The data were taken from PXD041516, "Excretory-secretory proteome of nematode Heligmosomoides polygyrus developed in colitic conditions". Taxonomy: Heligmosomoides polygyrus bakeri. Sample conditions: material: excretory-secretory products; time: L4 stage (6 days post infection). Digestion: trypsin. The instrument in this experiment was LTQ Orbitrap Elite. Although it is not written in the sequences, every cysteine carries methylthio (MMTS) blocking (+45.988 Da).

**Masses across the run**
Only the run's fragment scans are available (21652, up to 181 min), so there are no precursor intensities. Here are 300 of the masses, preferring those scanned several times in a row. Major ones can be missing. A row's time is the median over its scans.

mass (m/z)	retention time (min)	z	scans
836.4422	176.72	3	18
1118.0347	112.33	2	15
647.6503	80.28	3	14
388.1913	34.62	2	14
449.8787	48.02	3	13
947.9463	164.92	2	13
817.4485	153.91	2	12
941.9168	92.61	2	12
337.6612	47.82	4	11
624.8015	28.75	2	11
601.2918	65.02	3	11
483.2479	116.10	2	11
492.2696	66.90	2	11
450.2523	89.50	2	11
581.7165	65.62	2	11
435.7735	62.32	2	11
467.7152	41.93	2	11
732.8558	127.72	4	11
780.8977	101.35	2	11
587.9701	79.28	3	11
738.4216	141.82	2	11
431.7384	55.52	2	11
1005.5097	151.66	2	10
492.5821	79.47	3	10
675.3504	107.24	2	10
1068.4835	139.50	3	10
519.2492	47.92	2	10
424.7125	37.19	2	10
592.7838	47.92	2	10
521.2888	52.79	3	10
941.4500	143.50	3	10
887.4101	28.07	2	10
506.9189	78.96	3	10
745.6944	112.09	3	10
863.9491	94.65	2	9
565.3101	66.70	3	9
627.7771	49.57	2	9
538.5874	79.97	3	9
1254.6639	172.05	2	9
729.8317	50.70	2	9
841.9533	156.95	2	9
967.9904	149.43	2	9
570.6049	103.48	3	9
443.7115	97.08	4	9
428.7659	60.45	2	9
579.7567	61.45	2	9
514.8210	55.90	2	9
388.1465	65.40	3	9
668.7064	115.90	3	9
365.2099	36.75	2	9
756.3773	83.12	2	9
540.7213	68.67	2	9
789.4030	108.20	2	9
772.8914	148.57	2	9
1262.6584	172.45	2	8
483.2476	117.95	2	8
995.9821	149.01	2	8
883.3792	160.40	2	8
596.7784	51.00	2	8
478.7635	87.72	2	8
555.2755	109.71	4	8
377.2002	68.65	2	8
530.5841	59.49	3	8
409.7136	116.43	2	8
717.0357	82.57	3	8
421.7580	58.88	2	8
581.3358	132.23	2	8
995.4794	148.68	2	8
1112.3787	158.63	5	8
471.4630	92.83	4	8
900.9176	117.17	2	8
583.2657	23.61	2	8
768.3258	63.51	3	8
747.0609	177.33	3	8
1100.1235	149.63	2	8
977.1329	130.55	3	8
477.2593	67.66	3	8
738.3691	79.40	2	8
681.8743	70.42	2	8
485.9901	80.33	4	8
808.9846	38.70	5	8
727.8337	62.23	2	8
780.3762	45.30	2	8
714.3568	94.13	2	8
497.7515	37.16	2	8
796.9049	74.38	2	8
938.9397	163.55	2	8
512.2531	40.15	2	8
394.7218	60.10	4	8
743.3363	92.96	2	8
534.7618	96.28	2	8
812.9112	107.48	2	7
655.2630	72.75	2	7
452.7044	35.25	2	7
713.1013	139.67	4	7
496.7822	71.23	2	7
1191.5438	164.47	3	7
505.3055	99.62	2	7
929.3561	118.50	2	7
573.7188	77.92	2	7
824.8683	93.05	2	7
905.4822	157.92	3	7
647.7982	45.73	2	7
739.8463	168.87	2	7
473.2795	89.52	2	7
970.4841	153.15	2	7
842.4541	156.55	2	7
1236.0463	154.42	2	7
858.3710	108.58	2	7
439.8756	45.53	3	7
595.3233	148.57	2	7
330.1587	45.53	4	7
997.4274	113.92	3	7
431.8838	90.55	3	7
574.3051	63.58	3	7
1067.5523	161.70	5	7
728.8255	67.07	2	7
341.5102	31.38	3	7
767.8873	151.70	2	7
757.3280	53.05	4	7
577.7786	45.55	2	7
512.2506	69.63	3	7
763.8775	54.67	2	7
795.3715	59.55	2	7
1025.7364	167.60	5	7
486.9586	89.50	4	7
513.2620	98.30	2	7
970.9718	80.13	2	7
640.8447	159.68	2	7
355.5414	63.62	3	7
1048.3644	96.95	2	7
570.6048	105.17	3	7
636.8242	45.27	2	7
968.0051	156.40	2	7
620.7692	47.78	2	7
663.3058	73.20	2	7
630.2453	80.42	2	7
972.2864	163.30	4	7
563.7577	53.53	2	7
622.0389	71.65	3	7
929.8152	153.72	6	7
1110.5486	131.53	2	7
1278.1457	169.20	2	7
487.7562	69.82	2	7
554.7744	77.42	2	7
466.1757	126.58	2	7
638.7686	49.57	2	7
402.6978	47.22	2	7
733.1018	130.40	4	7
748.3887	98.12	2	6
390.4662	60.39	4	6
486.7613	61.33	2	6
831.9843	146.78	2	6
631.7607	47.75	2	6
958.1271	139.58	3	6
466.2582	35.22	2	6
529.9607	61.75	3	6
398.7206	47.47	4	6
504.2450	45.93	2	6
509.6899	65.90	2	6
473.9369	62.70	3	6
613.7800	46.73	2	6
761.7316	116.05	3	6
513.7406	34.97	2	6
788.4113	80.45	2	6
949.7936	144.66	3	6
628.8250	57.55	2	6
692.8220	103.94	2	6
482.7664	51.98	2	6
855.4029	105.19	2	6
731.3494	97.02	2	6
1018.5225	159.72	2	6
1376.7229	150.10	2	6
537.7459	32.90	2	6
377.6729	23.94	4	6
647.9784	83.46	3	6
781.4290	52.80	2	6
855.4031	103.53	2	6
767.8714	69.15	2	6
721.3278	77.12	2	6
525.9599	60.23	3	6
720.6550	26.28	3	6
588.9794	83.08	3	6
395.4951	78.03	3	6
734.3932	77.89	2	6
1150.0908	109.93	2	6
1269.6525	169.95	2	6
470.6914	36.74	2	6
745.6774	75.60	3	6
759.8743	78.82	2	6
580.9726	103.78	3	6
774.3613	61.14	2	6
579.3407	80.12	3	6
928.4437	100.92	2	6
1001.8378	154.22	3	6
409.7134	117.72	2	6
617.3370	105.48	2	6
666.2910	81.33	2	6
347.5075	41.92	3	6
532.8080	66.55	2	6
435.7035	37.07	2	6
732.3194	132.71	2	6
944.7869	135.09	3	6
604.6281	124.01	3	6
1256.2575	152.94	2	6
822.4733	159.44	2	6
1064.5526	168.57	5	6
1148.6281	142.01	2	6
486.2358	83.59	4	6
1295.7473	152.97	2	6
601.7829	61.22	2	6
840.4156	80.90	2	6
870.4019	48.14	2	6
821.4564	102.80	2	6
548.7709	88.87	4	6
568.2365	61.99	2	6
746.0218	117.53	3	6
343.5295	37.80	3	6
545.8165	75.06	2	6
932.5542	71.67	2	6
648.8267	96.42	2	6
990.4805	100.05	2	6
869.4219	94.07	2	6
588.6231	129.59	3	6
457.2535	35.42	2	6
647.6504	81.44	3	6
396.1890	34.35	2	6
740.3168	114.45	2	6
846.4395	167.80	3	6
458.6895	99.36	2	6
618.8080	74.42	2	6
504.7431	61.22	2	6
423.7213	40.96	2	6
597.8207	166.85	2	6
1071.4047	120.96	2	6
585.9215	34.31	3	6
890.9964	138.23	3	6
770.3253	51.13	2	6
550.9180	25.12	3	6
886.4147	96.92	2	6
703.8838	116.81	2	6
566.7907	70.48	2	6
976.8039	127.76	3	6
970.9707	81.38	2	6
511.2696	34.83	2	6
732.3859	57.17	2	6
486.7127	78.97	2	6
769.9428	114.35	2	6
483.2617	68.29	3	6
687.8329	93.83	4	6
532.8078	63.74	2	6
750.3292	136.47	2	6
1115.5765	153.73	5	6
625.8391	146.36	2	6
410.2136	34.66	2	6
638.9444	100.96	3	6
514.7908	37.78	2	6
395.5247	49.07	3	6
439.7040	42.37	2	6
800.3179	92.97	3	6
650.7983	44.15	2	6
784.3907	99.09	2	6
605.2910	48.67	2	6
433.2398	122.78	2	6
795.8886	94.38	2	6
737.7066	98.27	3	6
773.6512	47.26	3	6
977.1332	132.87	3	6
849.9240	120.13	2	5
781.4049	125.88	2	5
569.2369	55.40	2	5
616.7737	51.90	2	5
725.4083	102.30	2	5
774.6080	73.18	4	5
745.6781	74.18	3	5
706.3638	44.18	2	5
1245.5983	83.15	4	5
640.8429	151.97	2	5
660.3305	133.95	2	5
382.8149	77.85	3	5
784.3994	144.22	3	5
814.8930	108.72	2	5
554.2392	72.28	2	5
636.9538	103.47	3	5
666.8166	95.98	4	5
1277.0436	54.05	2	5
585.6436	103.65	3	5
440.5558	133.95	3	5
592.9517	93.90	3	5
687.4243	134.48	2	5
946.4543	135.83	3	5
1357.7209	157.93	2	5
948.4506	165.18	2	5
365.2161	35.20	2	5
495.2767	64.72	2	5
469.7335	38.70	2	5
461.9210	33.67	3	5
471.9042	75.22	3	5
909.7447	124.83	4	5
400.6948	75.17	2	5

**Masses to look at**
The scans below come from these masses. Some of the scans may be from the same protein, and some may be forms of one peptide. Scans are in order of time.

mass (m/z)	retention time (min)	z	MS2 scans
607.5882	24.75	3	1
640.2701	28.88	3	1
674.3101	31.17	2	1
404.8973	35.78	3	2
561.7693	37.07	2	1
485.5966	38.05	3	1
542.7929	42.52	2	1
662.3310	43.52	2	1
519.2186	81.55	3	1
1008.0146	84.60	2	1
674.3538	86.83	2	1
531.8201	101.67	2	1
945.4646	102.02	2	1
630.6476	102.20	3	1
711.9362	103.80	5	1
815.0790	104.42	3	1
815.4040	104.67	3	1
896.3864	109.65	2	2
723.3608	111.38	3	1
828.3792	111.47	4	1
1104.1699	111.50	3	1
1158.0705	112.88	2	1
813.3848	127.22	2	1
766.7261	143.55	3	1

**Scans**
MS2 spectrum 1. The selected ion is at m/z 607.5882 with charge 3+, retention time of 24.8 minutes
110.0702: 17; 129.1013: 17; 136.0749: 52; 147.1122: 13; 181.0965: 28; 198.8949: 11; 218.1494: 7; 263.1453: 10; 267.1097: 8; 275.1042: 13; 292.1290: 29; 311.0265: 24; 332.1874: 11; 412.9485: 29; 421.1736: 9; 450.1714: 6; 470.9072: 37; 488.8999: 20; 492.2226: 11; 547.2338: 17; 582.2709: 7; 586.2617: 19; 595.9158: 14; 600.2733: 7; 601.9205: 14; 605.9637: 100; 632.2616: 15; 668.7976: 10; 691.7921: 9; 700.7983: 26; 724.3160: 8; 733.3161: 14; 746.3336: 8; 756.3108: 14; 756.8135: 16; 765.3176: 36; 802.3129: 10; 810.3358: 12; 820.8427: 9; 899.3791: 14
Possible sequences: {"YQEHTNTHDM[Oxidation]TDNAK": "99%"}
Protein: Endoribonuclease (HPBE_LOCUS12292, A0A183FVF8)
Ion assignments:
110.0702	H immonium
129.1013	y1-H2O
136.0749	Y immonium
147.1122	y1
218.1494	y2
267.1097	internal EH
275.1042	b2-NH3
292.1290	b2
332.1874	y3
421.1736	b3
601.9205	precursor-NH3+++
632.2616	y11++
668.7976	y12-CH4SO++
691.7921	y12-H2O++
700.7983	y12++
733.3161	y13-CH4SO++
746.3336	y7-CH4SO
756.3108	y13-H2O++
756.8135	y13-NH3++
765.3176	y13++
802.3129	b13++
810.3358	y7
820.8427	y14-NH3++

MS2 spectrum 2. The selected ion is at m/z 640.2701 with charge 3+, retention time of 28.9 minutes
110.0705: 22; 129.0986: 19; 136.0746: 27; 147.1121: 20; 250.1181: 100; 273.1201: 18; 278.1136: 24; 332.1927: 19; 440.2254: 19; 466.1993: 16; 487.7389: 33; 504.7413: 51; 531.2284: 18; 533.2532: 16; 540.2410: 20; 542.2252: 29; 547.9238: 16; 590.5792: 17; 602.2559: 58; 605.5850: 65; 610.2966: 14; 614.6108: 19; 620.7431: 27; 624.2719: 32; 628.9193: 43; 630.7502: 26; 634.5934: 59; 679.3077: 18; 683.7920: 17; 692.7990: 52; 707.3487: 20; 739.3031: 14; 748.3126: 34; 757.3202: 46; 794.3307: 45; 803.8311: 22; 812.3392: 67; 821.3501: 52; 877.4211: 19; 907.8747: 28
Possible sequences: {"NYQEHTNTHDMTDNAK": "99%"}
Protein: Endoribonuclease (HPBE_LOCUS12292, A0A183FVF8)
Ion assignments:
110.0705	H immonium
136.0746	Y immonium
147.1121	y1
250.1181	a2
278.1136	b2
332.1927	y3
466.1993	y8++
602.2559	y15+++
624.2719	y11++
634.5934	precursor-NH3+++
679.3077	y6
683.7920	y12-H2O++
692.7990	y12++
748.3126	y13-H2O++
757.3202	y13++
794.3307	y7
812.3392	y14-H2O++
821.3501	y14++

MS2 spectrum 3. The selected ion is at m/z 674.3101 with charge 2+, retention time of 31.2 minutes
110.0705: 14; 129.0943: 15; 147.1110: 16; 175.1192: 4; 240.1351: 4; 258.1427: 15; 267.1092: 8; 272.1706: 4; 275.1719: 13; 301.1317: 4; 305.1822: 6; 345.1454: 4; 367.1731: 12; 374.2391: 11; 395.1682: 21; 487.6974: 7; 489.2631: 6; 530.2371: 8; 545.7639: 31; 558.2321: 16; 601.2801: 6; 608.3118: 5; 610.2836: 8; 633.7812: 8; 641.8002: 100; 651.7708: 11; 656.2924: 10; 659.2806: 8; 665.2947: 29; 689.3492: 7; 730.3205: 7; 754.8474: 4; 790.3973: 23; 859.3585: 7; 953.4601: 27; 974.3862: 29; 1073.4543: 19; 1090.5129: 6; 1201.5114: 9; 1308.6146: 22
Possible sequences: {"GAEHYTAEDVQK": "99%"}
Protein: GLOBIN domain-containing protein (A0A8L8KT65)
Ion assignments:
110.0705	H immonium
147.1110	y1
258.1427	y2-NH3
267.1092	internal EH
275.1719	y2
301.1317	internal HY
367.1731	a4
374.2391	y3
395.1682	b4
487.6974	b9++
489.2631	y4
530.2371	a5
545.7639	y9++
558.2321	b5
601.2801	y5-NH3
610.2836	y10++
659.2806	b6
689.3492	y6
730.3205	b7
790.3973	y7
859.3585	b8
953.4601	y8
974.3862	b9
1073.4543	b10
1090.5129	y9
1201.5114	b11

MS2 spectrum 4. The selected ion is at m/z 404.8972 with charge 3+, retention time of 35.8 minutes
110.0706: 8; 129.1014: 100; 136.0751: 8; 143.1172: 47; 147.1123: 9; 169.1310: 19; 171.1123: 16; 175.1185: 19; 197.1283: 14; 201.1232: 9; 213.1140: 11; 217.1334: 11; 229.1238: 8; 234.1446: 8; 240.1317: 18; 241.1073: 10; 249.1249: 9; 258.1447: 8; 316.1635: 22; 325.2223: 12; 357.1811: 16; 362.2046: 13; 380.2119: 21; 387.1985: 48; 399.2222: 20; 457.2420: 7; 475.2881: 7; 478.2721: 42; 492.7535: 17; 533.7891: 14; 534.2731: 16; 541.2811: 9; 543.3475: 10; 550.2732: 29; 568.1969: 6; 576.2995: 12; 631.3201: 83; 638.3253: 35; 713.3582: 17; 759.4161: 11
Possible sequences: {"KEPVKPFPDR": "99%"}
Protein: Peptidase_M13 domain-containing protein (HPBE_LOCUS19359, A0A3P8C7K1)
Ion assignments:
175.1185	y1
197.1283	internal PV
240.1317	b2-H2O
258.1447	b2
316.1635	y5++
325.2223	internal PVK
380.2119	y6++
387.1985	y3
399.2222	precursor-NH3+++
478.2721	y8++
533.7891	y9-H2O++
631.3201	y5
759.4161	y6

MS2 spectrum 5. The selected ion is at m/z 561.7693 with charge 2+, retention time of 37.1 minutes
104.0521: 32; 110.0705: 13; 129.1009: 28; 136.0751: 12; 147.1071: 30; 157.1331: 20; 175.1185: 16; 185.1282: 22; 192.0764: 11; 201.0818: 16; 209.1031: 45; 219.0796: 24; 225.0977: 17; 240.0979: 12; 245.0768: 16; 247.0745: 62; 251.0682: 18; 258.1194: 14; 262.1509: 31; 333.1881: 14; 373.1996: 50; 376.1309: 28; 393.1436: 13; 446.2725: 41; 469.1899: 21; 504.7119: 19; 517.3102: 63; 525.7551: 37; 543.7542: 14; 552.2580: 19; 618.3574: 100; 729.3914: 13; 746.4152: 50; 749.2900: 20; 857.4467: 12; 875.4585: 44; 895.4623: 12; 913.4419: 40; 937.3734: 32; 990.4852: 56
Possible sequences: {"MDEQTAAISR selected as M+1": "99%"}
Protein: VWFA domain-containing protein (HPBE_LOCUS24251, A0A183GNI2)
Ion assignments:
104.0521	M immonium
157.1331	internal AI-CO
175.1185	y1
185.1282	internal AI
219.0796	a2
245.0768	internal DE
247.0745	b2
262.1509	y2
446.2725	y4
517.3102	y5
552.2580	precursor-H2O++
618.3574	y6
729.3914	y7-NH3
746.4152	y7
857.4467	y8-H2O
875.4585	y8
990.4852	y9

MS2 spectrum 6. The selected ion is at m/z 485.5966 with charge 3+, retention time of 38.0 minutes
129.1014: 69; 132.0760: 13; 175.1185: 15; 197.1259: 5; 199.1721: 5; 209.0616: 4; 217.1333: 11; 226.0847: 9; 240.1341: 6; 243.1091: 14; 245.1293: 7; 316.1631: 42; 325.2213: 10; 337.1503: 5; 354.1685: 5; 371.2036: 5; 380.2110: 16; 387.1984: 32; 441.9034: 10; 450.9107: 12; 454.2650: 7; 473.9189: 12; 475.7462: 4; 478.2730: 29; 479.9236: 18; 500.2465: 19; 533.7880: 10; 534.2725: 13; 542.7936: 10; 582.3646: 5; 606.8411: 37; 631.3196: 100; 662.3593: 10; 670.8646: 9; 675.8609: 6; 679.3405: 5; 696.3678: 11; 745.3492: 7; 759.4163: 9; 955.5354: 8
Against scan 4, this peptide measures about 242.10 Da heavier. Shared peaks include that scan's y1, y3, y5, y5++, y6, y6++ and y8++. Moved by the same mass: scan 4's b2 to 500.2465 (b4 here).
Possible sequences: {"NQKEPVKPFPDR": "99%"}
Protein: Peptidase_M13 domain-containing protein (HPBE_LOCUS19359, A0A3P8C7K1)
Ion assignments:
175.1185	y1
217.1333	internal PF-CO
226.0847	b2-NH3
243.1091	b2
245.1293	internal PF
316.1631	y5++
325.2213	internal PVK
371.2036	b3
380.2110	y6++
387.1984	y3
454.2650	internal KEPV
478.2730	y8++
479.9236	precursor-NH3+++
500.2465	b4
533.7880	y9-H2O++
534.2725	y4
542.7936	y9++
606.8411	y10++
631.3196	y5
662.3593	y11-NH3++
670.8646	y11++
679.3405	b6-NH3
696.3678	b6
759.4163	y6
955.5354	y8

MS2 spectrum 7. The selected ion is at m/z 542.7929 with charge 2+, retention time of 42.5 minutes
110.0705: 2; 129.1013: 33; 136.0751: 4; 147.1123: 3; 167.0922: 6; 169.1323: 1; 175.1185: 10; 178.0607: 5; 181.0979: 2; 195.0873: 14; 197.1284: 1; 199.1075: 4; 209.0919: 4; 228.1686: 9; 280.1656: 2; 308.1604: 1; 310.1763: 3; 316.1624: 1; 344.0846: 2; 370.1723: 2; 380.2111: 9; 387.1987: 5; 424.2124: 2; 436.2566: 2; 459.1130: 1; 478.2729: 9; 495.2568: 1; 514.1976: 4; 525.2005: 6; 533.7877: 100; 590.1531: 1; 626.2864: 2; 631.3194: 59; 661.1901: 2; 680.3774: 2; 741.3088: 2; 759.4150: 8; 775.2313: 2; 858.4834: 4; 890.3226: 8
Relative to scan 4, the neutral mass is about 128.10 Da lighter. Recurring here: scan 4's y1, y3, y5, y5++, y6, y6++ and y8++.
Possible sequences: {"EPVKPFPDR": "95%"}
Protein: Peptidase_M13 domain-containing protein (HPBE_LOCUS19359, A0A3P8C7K1)
Ion assignments:
169.1323	internal PV-CO
175.1185	y1
197.1284	internal PV
199.1075	a2
209.0919	b2-H2O
228.1686	internal VK
308.1604	b3-H2O
316.1624	y5++
370.1723	y3-NH3
380.2111	y6++
387.1987	y3
436.2566	b4-H2O
478.2729	y8++
533.7877	precursor-H2O++
631.3194	y5
680.3774	b6-H2O
759.4150	y6
858.4834	y7

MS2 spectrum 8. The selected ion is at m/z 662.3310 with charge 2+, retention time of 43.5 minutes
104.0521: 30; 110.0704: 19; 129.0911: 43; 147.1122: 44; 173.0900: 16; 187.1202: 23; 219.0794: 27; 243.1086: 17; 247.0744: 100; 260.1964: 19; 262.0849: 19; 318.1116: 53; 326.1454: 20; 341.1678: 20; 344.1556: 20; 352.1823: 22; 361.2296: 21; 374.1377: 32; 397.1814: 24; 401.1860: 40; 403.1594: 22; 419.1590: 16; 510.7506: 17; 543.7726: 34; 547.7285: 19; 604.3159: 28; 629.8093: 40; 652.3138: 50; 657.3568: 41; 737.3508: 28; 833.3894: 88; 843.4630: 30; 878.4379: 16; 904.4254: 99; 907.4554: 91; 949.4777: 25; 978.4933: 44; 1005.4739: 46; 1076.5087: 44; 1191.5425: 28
Possible sequences: {"GANTAGLESM[Oxidation]VQK selected as M+2": "80%", "another sequence or form": "20%"}
Protein: Thioredoxin (HPBE_LOCUS14639, A0A183G0L0), if the peptide is right
Ion assignments:
104.0521	M immonium
147.1122	y1
243.1086	b3
326.1454	b4-H2O
344.1556	b4
397.1814	b5-H2O
652.3138	precursor-H2O++
737.3508	y6
907.4554	y8
978.4933	y9

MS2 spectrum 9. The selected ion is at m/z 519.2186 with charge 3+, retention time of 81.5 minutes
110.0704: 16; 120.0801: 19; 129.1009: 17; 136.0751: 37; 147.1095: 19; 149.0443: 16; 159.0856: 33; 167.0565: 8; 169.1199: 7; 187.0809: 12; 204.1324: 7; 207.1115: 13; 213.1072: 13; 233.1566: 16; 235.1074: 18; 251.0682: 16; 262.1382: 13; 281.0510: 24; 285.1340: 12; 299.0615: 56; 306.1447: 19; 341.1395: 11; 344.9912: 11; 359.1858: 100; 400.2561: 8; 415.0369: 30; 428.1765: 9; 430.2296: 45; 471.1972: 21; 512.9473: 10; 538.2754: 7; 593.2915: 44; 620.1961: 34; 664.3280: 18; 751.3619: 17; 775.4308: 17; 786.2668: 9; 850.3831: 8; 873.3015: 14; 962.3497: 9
Possible sequences: {"DAFHCPSSAYAPDK selected as M+1": "99%"}
Protein: Peptidase_M13 domain-containing protein (HPBE_LOCUS19359, A0A3P8C7K1)
Ion assignments:
110.0704	H immonium
120.0801	F immonium
129.1009	y1-H2O
136.0751	Y immonium
207.1115	internal AY-CO
235.1074	internal AY
262.1382	y2
285.1340	internal FH
306.1447	a3
359.1858	y3
430.2296	y4
471.1972	b4
593.2915	y5
620.1961	b5
664.3280	y6
751.3619	y7
786.2668	b7-H2O
873.3015	b8-H2O
962.3497	b9

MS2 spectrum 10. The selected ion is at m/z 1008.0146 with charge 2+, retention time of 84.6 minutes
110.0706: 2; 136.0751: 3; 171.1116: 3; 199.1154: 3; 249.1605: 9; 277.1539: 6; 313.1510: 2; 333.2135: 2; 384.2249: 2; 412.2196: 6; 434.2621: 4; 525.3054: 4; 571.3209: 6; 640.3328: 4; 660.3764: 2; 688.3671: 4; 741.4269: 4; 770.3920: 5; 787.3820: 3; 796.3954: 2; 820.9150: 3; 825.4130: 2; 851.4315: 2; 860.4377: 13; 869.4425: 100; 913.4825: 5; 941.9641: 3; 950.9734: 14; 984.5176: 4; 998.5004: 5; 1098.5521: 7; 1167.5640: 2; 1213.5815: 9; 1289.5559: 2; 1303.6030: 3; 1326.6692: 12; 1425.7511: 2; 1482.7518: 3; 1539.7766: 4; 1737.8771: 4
Possible sequences: {"IYPTGGVLDNAGDAVHTSVK selected as M+1": "99%"}
Protein: SH3 domain-containing protein (A0A183FIV8)
Ion assignments:
110.0706	H immonium
136.0751	Y immonium
171.1116	internal AV
249.1605	a2
277.1539	b2
313.1510	internal PTGG
333.2135	y3
412.2196	internal PTGGV
434.2621	y4
525.3054	internal PTGGVL
571.3209	y5
660.3764	a7
688.3671	b7
741.4269	y7
770.3920	y16++
820.9150	y17++
860.4377	y18-H2O++
869.4425	y18++
913.4825	y9
941.9641	y19-H2O++
950.9734	y19++
984.5176	y10
1098.5521	y11
1213.5815	y12
1326.6692	y13
1482.7518	y15
1539.7766	y16
1737.8771	y18

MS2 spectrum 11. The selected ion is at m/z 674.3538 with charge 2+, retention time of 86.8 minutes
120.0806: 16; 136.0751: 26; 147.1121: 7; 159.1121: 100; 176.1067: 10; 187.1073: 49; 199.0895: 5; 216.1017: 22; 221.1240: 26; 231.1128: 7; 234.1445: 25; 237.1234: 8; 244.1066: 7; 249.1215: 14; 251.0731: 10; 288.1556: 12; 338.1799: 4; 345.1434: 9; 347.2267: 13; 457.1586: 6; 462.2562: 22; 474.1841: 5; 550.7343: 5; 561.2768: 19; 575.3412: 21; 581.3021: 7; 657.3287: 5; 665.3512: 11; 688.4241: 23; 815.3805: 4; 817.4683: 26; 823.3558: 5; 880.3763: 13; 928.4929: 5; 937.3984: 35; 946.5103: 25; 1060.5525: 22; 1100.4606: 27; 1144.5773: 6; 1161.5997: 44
Possible sequences: {"SVTNEELLDISK": "99%"}
Protein: Endoribonuclease (HPBE_LOCUS12292, A0A183FVF8)
Ion assignments:
147.1121	y1
159.1121	a2
187.1073	b2
234.1445	y2
288.1556	b3
345.1434	internal TNE
347.2267	y3
462.2562	y4
474.1841	internal TNEE
575.3412	y5
581.3021	y10++
665.3512	precursor-H2O++
688.4241	y6
817.4683	y7
928.4929	y8-H2O
946.5103	y8
1060.5525	y9
1144.5773	y10-NH3
1161.5997	y10

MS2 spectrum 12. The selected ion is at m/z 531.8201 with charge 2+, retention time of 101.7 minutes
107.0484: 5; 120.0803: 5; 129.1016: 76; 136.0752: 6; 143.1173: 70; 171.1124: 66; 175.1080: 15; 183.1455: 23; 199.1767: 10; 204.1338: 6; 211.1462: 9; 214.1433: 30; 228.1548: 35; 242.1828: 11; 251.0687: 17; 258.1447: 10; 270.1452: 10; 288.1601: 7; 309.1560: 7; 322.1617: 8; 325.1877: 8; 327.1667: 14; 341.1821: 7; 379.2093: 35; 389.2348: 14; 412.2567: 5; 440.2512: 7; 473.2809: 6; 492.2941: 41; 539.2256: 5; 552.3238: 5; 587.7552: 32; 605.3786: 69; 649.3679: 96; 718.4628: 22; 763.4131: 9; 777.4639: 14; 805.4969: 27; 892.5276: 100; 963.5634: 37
Possible sequences: {"VASSILIGFR": "99%"}
Protein: Peptidase_M13 domain-containing protein (HPBE_LOCUS19359, A0A3P8C7K1)
Ion assignments:
120.0803	F immonium
143.1173	a2
171.1124	b2
258.1447	b3
327.1667	b4-H2O
379.2093	y3
440.2512	b5-H2O
473.2809	y9-H2O++
492.2941	y4
605.3786	y5
718.4628	y6
805.4969	y7
892.5276	y8
963.5634	y9

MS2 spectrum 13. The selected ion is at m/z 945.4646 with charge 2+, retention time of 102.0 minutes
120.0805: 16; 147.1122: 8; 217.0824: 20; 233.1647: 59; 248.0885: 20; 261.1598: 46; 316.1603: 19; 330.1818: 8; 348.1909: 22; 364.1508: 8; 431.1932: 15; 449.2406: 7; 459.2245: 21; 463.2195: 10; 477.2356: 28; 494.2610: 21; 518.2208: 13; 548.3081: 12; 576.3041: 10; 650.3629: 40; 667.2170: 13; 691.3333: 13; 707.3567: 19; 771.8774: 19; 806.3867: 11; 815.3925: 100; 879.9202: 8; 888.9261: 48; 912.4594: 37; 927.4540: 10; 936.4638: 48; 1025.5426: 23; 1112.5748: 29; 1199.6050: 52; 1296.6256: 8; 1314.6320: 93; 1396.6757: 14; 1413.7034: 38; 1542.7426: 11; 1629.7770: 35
Possible sequences: {"LFSEVDSSLFDRPSYK": "99%"}
Protein: Endoribonuclease (HPBE_LOCUS12292, A0A183FVF8)
Ion assignments:
120.0805	F immonium
147.1122	y1
217.0824	internal SE
233.1647	a2
261.1598	b2
330.1818	b3-H2O
348.1909	b3
364.1508	internal FSE
449.2406	a4
459.2245	b4-H2O
463.2195	internal FSEV
477.2356	b4
494.2610	y4
548.3081	a5
576.3041	b5
650.3629	y5
691.3333	b6
707.3567	y12++
771.8774	y13++
806.3867	y14-H2O++
815.3925	y14++
879.9202	y15-H2O++
888.9261	y15++
912.4594	y7
936.4638	precursor-H2O++
1025.5426	y8
1112.5748	y9
1199.6050	y10
1296.6256	y11-H2O
1314.6320	y11
1396.6757	b12
1413.7034	y12
1542.7426	y13
1629.7770	y14

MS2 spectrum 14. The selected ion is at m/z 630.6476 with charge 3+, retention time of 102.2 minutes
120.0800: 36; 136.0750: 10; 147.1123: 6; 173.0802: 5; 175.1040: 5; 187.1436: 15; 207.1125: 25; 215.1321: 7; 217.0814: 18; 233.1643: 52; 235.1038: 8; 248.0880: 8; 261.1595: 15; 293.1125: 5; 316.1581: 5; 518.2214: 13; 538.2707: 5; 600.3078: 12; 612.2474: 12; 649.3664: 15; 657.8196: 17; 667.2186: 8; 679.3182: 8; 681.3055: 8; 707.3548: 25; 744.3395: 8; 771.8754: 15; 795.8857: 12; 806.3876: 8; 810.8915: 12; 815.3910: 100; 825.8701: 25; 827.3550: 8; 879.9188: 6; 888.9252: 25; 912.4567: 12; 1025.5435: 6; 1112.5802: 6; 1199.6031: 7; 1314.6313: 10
The same neutral mass as scan 13, in a different charge state and at about the same time. The peaks in common include that scan's y8, y9, y10, y11, y12++, y13++, y14++ and y15++.
Possible sequences: {"LFSEVDSSLFDRPSYK": "99%"}
Protein: Endoribonuclease (HPBE_LOCUS12292, A0A183FVF8)
Ion assignments:
120.0800	F immonium
136.0750	Y immonium
147.1123	y1
217.0814	internal SE
233.1643	a2
261.1595	b2
600.3078	y10++
657.8196	y11++
707.3548	y12++
771.8754	y13++
806.3876	y14-H2O++
815.3910	y14++
879.9188	y15-H2O++
888.9252	y15++
912.4567	y7
1025.5435	y8
1112.5802	y9
1199.6031	y10
1314.6313	y11

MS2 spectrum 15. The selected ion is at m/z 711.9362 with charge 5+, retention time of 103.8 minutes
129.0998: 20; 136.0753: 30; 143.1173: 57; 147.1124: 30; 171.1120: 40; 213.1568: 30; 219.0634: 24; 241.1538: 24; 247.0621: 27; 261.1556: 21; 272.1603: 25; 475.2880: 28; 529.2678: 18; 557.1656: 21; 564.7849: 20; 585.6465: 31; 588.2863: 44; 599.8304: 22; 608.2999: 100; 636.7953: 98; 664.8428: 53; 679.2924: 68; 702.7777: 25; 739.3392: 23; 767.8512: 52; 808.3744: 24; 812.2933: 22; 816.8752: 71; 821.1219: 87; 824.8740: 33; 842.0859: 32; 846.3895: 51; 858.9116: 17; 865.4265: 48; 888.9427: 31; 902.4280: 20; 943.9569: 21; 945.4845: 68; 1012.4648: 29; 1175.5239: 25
Possible sequences: {"GLTPGLHGFHVHQYGDSTNGCISAGPHFNPFNK selected as M+3": "85%", "another sequence or form": "15%"}
Protein: Superoxide dismutase [Cu-Zn] (HPBE_LOCUS362, A0A183F2J9)
Ion assignments:
136.0753	Y immonium
143.1173	a2
147.1124	y1
171.1120	b2
261.1556	y2
272.1603	b3
529.2678	y9++
564.7849	y10++
608.2999	y11++
664.8428	y12++
739.3392	y13++
767.8512	y14++
824.8740	y15++
858.9116	b16++
902.4280	b17++
943.9569	b18-H2O++

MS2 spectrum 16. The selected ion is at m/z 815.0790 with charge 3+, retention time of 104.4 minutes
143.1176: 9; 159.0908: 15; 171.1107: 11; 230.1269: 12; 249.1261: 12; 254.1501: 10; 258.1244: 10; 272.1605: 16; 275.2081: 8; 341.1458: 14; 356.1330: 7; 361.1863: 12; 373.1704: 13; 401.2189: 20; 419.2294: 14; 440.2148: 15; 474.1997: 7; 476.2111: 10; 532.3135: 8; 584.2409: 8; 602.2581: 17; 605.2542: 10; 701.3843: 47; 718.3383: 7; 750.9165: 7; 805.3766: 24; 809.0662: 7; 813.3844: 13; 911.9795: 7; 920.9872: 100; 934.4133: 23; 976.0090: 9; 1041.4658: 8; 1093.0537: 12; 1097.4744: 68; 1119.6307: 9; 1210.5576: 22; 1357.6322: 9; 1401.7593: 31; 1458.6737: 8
Possible sequences: {"WADTQPAGDVPGQSDITSLIDKK selected as M+1": "90%"}
Protein: Thioredoxin (HPBE_LOCUS14639, A0A183G0L0)
Ion assignments:
159.0908	W immonium
230.1269	a2
254.1501	internal VPG
258.1244	b2
275.2081	y2
341.1458	internal PAGD
440.2148	internal PAGDV
474.1997	b4
602.2581	b5
701.3843	y13++
750.9165	y14++
809.0662	precursor-NH3+++
911.9795	y18-H2O++
920.9872	y18++
976.0090	y19-H2O++
1041.4658	b10
1093.0537	y21++
1119.6307	y10
1401.7593	y13

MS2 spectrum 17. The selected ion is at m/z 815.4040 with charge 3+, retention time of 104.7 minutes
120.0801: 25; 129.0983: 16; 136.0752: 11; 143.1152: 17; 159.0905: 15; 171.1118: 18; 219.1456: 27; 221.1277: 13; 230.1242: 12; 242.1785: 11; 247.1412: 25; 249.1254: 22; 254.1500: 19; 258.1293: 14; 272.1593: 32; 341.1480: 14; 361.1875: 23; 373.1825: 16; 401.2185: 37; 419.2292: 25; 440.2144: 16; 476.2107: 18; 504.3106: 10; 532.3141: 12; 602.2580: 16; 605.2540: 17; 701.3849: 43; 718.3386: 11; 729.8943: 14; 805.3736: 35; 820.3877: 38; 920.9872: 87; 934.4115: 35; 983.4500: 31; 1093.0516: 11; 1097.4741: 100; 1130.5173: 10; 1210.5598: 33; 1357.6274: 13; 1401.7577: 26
Possible sequences: {"WADTQPAGDVPGQSDITSLIDKK selected as M+2": "55%", "another sequence or form": "45%"}
Protein: Thioredoxin (HPBE_LOCUS14639, A0A183G0L0), if the peptide is right
Ion assignments:
159.0905	W immonium
254.1500	internal VPG
341.1480	internal PAGD
440.2144	internal PAGDV
602.2580	b5
701.3849	y13++
920.9872	y18++
1093.0516	y21++
1401.7577	y13

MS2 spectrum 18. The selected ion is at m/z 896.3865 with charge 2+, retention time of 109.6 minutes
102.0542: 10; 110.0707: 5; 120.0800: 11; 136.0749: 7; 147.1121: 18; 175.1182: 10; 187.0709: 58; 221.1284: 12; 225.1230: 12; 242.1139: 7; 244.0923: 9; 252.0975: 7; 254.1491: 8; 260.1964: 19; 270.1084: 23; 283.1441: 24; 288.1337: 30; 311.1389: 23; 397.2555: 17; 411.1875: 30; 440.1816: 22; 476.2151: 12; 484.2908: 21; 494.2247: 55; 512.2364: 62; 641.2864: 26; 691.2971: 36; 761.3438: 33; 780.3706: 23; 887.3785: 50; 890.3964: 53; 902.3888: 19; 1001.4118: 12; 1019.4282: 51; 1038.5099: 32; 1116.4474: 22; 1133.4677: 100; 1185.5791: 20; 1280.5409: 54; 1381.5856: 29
Possible sequences: {"[Gln->pyro-Glu]-QLGETFNEECQSHLK": "99%"}
Protein: GLOBIN domain-containing protein (A0A8L8KT65)
Ion assignments:
102.0542	E immonium
110.0707	H immonium
120.0800	F immonium
147.1121	y1
187.0709	internal GE
225.1230	b2
244.0923	internal NE
254.1491	a3
260.1964	y2
397.2555	y3
411.1875	b4
484.2908	y4
494.2247	b5-H2O
512.2364	b5
641.2864	b6-H2O
691.2971	y11++
761.3438	y6
887.3785	precursor-H2O++
902.3888	b8
1001.4118	y8-H2O
1019.4282	y8
1116.4474	y9-NH3
1133.4677	y9
1280.5409	y10
1381.5856	y11

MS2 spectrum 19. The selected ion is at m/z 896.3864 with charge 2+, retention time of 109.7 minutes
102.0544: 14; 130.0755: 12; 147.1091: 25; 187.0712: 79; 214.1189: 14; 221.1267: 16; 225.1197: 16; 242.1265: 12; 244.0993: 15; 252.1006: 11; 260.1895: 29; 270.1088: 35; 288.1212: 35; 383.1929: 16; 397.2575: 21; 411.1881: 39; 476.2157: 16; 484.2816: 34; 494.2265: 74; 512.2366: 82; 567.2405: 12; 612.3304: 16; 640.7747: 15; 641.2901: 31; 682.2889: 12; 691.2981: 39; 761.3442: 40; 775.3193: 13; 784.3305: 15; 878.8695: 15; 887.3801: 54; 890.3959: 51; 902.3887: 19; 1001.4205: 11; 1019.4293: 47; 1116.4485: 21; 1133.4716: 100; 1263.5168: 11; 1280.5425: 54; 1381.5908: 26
Same precursor as scan 18 and at about the same time. Shared peaks include scan 18's b8, y3, y6, y8, y9, y10, y11 and y11++.
Possible sequences: {"[Gln->pyro-Glu]-QLGETFNEECQSHLK": "99%"}
Protein: GLOBIN domain-containing protein (A0A8L8KT65)
Ion assignments:
102.0544	E immonium
187.0712	internal GE
270.1088	internal GET-H2O
288.1212	internal GET
383.1929	a4
397.2575	y3
411.1881	b4
494.2265	b5-H2O
512.2366	b5
567.2405	y9++
640.7747	y10++
641.2901	b6-H2O
682.2889	y11-H2O++
691.2981	y11++
761.3442	y6
775.3193	y13-H2O++
784.3305	y13++
887.3801	precursor-H2O++
902.3887	b8
1001.4205	y8-H2O
1019.4293	y8
1116.4485	y9-NH3
1133.4716	y9
1263.5168	y10-NH3
1280.5425	y10
1381.5908	y11

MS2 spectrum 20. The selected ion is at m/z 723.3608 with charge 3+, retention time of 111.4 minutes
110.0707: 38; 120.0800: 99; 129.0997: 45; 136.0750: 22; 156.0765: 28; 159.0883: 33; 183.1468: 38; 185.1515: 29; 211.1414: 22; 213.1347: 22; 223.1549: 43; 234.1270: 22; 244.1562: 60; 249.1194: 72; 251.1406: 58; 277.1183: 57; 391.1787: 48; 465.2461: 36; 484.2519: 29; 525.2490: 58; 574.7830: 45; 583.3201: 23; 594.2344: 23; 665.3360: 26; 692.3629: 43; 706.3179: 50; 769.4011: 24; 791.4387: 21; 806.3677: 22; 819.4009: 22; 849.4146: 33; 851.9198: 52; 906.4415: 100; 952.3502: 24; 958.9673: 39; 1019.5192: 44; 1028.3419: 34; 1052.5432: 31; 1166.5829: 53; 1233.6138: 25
Possible sequences: {"HIVDPDEKDVISIAEAMER selected as M+1": "99%"}
Protein: SH3 domain-containing protein (A0A183FIV8)
Ion assignments:
110.0707	H immonium
223.1549	a2
465.2461	b4
525.2490	b9++
574.7830	b10++
706.3179	y6
806.3677	b7
819.4009	y7
851.9198	y15++
906.4415	y8
958.9673	y17++
1019.5192	y9
1233.6138	y11

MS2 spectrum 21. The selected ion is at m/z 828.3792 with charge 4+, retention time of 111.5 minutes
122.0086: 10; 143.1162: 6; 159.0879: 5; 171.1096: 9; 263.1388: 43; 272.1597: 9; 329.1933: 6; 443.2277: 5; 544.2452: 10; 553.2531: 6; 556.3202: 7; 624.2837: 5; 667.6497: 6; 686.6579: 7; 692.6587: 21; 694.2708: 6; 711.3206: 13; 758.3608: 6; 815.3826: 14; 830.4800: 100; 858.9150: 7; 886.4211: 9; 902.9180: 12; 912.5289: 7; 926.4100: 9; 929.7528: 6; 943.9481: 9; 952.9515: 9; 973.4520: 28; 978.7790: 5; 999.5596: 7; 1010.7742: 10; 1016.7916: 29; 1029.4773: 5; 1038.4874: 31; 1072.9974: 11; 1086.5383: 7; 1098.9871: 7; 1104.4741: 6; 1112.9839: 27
Possible sequences: {"GLTPGLHGFHVHQYGDSTNGCISAGPHFNPF": "90%"}
Protein: Superoxide dismutase [Cu-Zn] (HPBE_LOCUS362, A0A183F2J9)
Ion assignments:
143.1162	a2
263.1388	y2
272.1597	b3
692.6587	b20+++
758.3608	y6
815.3826	y7
858.9150	b16++
886.4211	y8
929.7528	b27+++
943.9481	b18-H2O++
952.9515	b18++
973.4520	y9
978.7790	b28+++
1016.7916	b29+++
1029.4773	b20-H2O++
1038.4874	b20++
1086.5383	y10
1104.4741	b21-NH3++
1112.9839	b21++

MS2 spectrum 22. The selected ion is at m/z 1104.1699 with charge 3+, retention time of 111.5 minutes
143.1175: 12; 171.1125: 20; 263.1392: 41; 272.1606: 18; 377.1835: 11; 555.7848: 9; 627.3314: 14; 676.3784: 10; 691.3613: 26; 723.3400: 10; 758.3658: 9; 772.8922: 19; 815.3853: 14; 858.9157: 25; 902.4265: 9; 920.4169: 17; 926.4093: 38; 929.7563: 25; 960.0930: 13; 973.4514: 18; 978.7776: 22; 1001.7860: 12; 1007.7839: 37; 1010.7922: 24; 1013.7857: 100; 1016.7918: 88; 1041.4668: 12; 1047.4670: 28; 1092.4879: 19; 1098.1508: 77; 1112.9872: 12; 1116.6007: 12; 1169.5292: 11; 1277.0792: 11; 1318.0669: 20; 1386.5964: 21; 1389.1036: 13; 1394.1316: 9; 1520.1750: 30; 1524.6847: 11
The same neutral mass as scan 21, at another charge and at about the same time. Recurring here: that scan's b3, b16++, b21++, y2, y6, y7 and y9.
Possible sequences: {"GLTPGLHGFHVHQYGDSTNGCISAGPHFNPF": "99%"}
Protein: Superoxide dismutase [Cu-Zn] (HPBE_LOCUS362, A0A183F2J9)
Ion assignments:
143.1175	a2
171.1125	b2
263.1392	y2
272.1606	b3
377.1835	y3
627.3314	b12++
676.3784	b7
691.3613	b13++
758.3658	y6
772.8922	b14++
815.3853	y7
858.9157	b16++
902.4265	b17++
973.4514	y9
1013.7857	y28+++
1047.4670	y29+++
1112.9872	b21++
1116.6007	b11
1169.5292	b22++
1277.0792	b25++
1318.0669	y24++
1386.5964	y25++
1394.1316	b27++
1520.1750	y28++
1524.6847	b29++

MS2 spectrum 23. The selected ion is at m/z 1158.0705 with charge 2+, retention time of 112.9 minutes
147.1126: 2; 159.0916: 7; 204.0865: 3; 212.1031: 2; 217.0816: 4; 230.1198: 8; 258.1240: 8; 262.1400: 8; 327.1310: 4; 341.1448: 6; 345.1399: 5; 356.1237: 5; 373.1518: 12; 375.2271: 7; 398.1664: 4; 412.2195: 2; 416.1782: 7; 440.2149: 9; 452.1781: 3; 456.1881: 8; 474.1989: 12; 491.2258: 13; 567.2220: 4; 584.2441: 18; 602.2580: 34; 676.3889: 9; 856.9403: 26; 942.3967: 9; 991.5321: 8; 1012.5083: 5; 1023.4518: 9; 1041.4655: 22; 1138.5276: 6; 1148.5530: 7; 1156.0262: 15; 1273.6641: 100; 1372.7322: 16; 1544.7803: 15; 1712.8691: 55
Possible sequences: {"WADTQPAGDVPGQSDITSLIDK selected as M+1": "99%"}
Protein: Thioredoxin (HPBE_LOCUS14639, A0A183G0L0)
Ion assignments:
147.1126	y1
159.0916	W immonium
217.0816	internal DT
258.1240	b2
262.1400	y2
327.1310	internal DTQ-H2O
341.1448	internal PAGD
345.1399	internal DTQ
373.1518	b3
375.2271	y3
416.1782	internal ADTQ
440.2149	internal PAGDV
456.1881	b4-H2O
474.1989	b4
584.2441	b5-H2O
602.2580	b5
676.3889	y6
856.9403	y17++
942.3967	b9
991.5321	y9
1023.4518	b10-H2O
1041.4655	b10
1138.5276	b11
1148.5530	precursor-H2O++
1273.6641	y12
1372.7322	y13
1544.7803	y15
1712.8691	y17

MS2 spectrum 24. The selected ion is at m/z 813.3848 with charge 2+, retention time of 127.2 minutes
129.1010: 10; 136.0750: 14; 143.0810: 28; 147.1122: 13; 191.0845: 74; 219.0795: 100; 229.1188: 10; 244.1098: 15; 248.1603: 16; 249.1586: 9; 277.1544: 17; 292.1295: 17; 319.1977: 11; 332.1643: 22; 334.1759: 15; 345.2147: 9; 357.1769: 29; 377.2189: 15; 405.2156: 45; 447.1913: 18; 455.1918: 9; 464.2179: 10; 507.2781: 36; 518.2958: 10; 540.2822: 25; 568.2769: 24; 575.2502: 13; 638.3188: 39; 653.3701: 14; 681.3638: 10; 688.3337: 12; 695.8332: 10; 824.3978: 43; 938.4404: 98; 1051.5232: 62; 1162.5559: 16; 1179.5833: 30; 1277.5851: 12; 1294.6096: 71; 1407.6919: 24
Possible sequences: {"SMLDQLNWMTSATK": "99%"}
Protein: Peptidase_M13 domain-containing protein (HPBE_LOCUS19359, A0A3P8C7K1)
Ion assignments:
129.1010	y1-H2O
147.1122	y1
191.0845	a2
219.0795	b2
229.1188	internal LD
248.1603	y2
319.1977	y3
332.1643	b3
357.1769	internal LDQ
447.1913	b4
507.2781	y5
575.2502	b5
638.3188	y6
688.3337	b6
695.8332	y12-NH3++
824.3978	y7
938.4404	y8
1051.5232	y9
1162.5559	y10-NH3
1179.5833	y10
1277.5851	y11-NH3
1294.6096	y11
1407.6919	y12

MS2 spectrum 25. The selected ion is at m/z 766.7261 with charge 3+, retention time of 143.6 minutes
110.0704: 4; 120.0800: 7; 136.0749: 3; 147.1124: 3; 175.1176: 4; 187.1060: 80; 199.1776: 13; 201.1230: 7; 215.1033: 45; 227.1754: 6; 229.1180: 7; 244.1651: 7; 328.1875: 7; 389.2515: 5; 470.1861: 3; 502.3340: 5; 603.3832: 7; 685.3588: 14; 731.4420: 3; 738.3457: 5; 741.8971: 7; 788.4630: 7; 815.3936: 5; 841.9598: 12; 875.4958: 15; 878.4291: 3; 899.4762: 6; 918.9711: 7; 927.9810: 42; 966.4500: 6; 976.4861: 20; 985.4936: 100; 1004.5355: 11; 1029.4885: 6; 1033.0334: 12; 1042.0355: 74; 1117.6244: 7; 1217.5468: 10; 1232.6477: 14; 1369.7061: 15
Possible sequences: {"DVIDGDSLLHDLESGQTLTLR selected as M+1": "99%"}
Protein: SH3 domain-containing protein (A0A183FIV8)
Ion assignments:
110.0704	H immonium
175.1176	y1
187.1060	a2
201.1230	internal SL
215.1033	b2
227.1754	internal LL
229.1180	internal ID
328.1875	b3
389.2515	y3
502.3340	y4
603.3832	y5
685.3588	y12++
731.4420	y6
741.8971	y13++
788.4630	y7
841.9598	y15++
875.4958	y8
899.4762	y16++
918.9711	y17-H2O++
927.9810	y17++
976.4861	y18-H2O++
985.4936	y18++
1004.5355	y9
1033.0334	y19-H2O++
1042.0355	y19++
1117.6244	y10
1232.6477	y11
1369.7061	y12

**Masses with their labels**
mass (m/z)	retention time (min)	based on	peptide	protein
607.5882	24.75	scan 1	YQEHTNTHDM[Oxidation]TDNAK	Endoribonuclease (A0A183FVF8)
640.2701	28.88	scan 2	NYQEHTNTHDMTDNAK	Endoribonuclease (A0A183FVF8)
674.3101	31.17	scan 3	GAEHYTAEDVQK	GLOBIN domain-containing protein (A0A8L8KT65)
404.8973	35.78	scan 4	KEPVKPFPDR	Peptidase_M13 domain-containing protein (A0A3P8C7K1)
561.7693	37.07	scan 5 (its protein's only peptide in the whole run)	MDEQTAAISR selected as M+1	VWFA domain-containing protein (A0A183GNI2) (rests on one peptide)
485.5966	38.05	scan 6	NQKEPVKPFPDR	Peptidase_M13 domain-containing protein (A0A3P8C7K1)
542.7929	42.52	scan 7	EPVKPFPDR	Peptidase_M13 domain-containing protein (A0A3P8C7K1)
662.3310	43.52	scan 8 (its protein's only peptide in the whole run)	GANTAGLESM[Oxidation]VQK selected as M+2 (uncertain)	Thioredoxin (A0A183G0L0), if the peptide is right (rests on one peptide)
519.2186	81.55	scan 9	DAFHCPSSAYAPDK selected as M+1	Peptidase_M13 domain-containing protein (A0A3P8C7K1)
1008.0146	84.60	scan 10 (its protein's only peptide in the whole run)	IYPTGGVLDNAGDAVHTSVK selected as M+1	SH3 domain-containing protein (A0A183FIV8) (rests on one peptide)
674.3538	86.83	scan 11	SVTNEELLDISK	Endoribonuclease (A0A183FVF8)
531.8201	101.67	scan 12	VASSILIGFR	Peptidase_M13 domain-containing protein (A0A3P8C7K1)
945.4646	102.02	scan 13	LFSEVDSSLFDRPSYK	Endoribonuclease (A0A183FVF8)
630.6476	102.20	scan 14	LFSEVDSSLFDRPSYK	Endoribonuclease (A0A183FVF8)
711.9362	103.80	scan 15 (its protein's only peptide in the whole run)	GLTPGLHGFHVHQYGDSTNGCISAGPHFNPFNK selected as M+3	Superoxide dismutase [Cu-Zn] (A0A183F2J9) (rests on one peptide)
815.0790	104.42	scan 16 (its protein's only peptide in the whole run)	WADTQPAGDVPGQSDITSLIDKK selected as M+1	Thioredoxin (A0A183G0L0) (rests on one peptide)
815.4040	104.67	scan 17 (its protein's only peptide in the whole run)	WADTQPAGDVPGQSDITSLIDKK selected as M+2 (uncertain)	Thioredoxin (A0A183G0L0), if the peptide is right (rests on one peptide)
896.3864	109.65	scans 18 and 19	[Gln->pyro-Glu]-QLGETFNEECQSHLK	GLOBIN domain-containing protein (A0A8L8KT65)
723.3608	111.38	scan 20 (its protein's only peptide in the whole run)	HIVDPDEKDVISIAEAMER selected as M+1	SH3 domain-containing protein (A0A183FIV8) (rests on one peptide)
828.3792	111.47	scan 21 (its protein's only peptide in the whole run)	GLTPGLHGFHVHQYGDSTNGCISAGPHFNPF	Superoxide dismutase [Cu-Zn] (A0A183F2J9) (rests on one peptide)
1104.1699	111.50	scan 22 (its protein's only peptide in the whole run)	GLTPGLHGFHVHQYGDSTNGCISAGPHFNPF	Superoxide dismutase [Cu-Zn] (A0A183F2J9) (rests on one peptide)
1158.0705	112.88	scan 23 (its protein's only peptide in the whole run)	WADTQPAGDVPGQSDITSLIDK selected as M+1	Thioredoxin (A0A183G0L0) (rests on one peptide)
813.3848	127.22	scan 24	SMLDQLNWMTSATK	Peptidase_M13 domain-containing protein (A0A3P8C7K1)
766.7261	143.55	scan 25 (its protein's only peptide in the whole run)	DVIDGDSLLHDLESGQTLTLR selected as M+1	SH3 domain-containing protein (A0A183FIV8) (rests on one peptide)

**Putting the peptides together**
- Scans 1, 2, 11, 13 and 14: 4 peptides of Endoribonuclease (HPBE_LOCUS12292, A0A183FVF8). These scans cover residues 24-35 and 53-84 of its 181 residues.
- Scans 3, 18 and 19: 2 peptides of GLOBIN domain-containing protein (A0A8L8KT65). These scans cover residues 45-56 and 132-146 of its 153 residues.
- Scans 4, 6, 7, 9, 12 and 24: 6 peptides of Peptidase_M13 domain-containing protein (HPBE_LOCUS19359, A0A3P8C7K1). These scans cover residues 3-14, 251-274 and 549-562 of its 673 residues.
- Scans 10, 20 and 25: 3 peptides of SH3 domain-containing protein (A0A183FIV8). These scans cover residues 1308-1326, 1865-1884 and 2581-2601 of its 2878 residues.
- Scans 15, 21 and 22: 2 peptides of Superoxide dismutase [Cu-Zn] (HPBE_LOCUS362, A0A183F2J9). These scans cover residues 38-70 of its 160 residues.
- Scans 16 and 23: 2 peptides of Thioredoxin (HPBE_LOCUS14639, A0A183G0L0). These scans cover residues 107-129 of its 279 residues. Scans 8 and 17 may belong here too.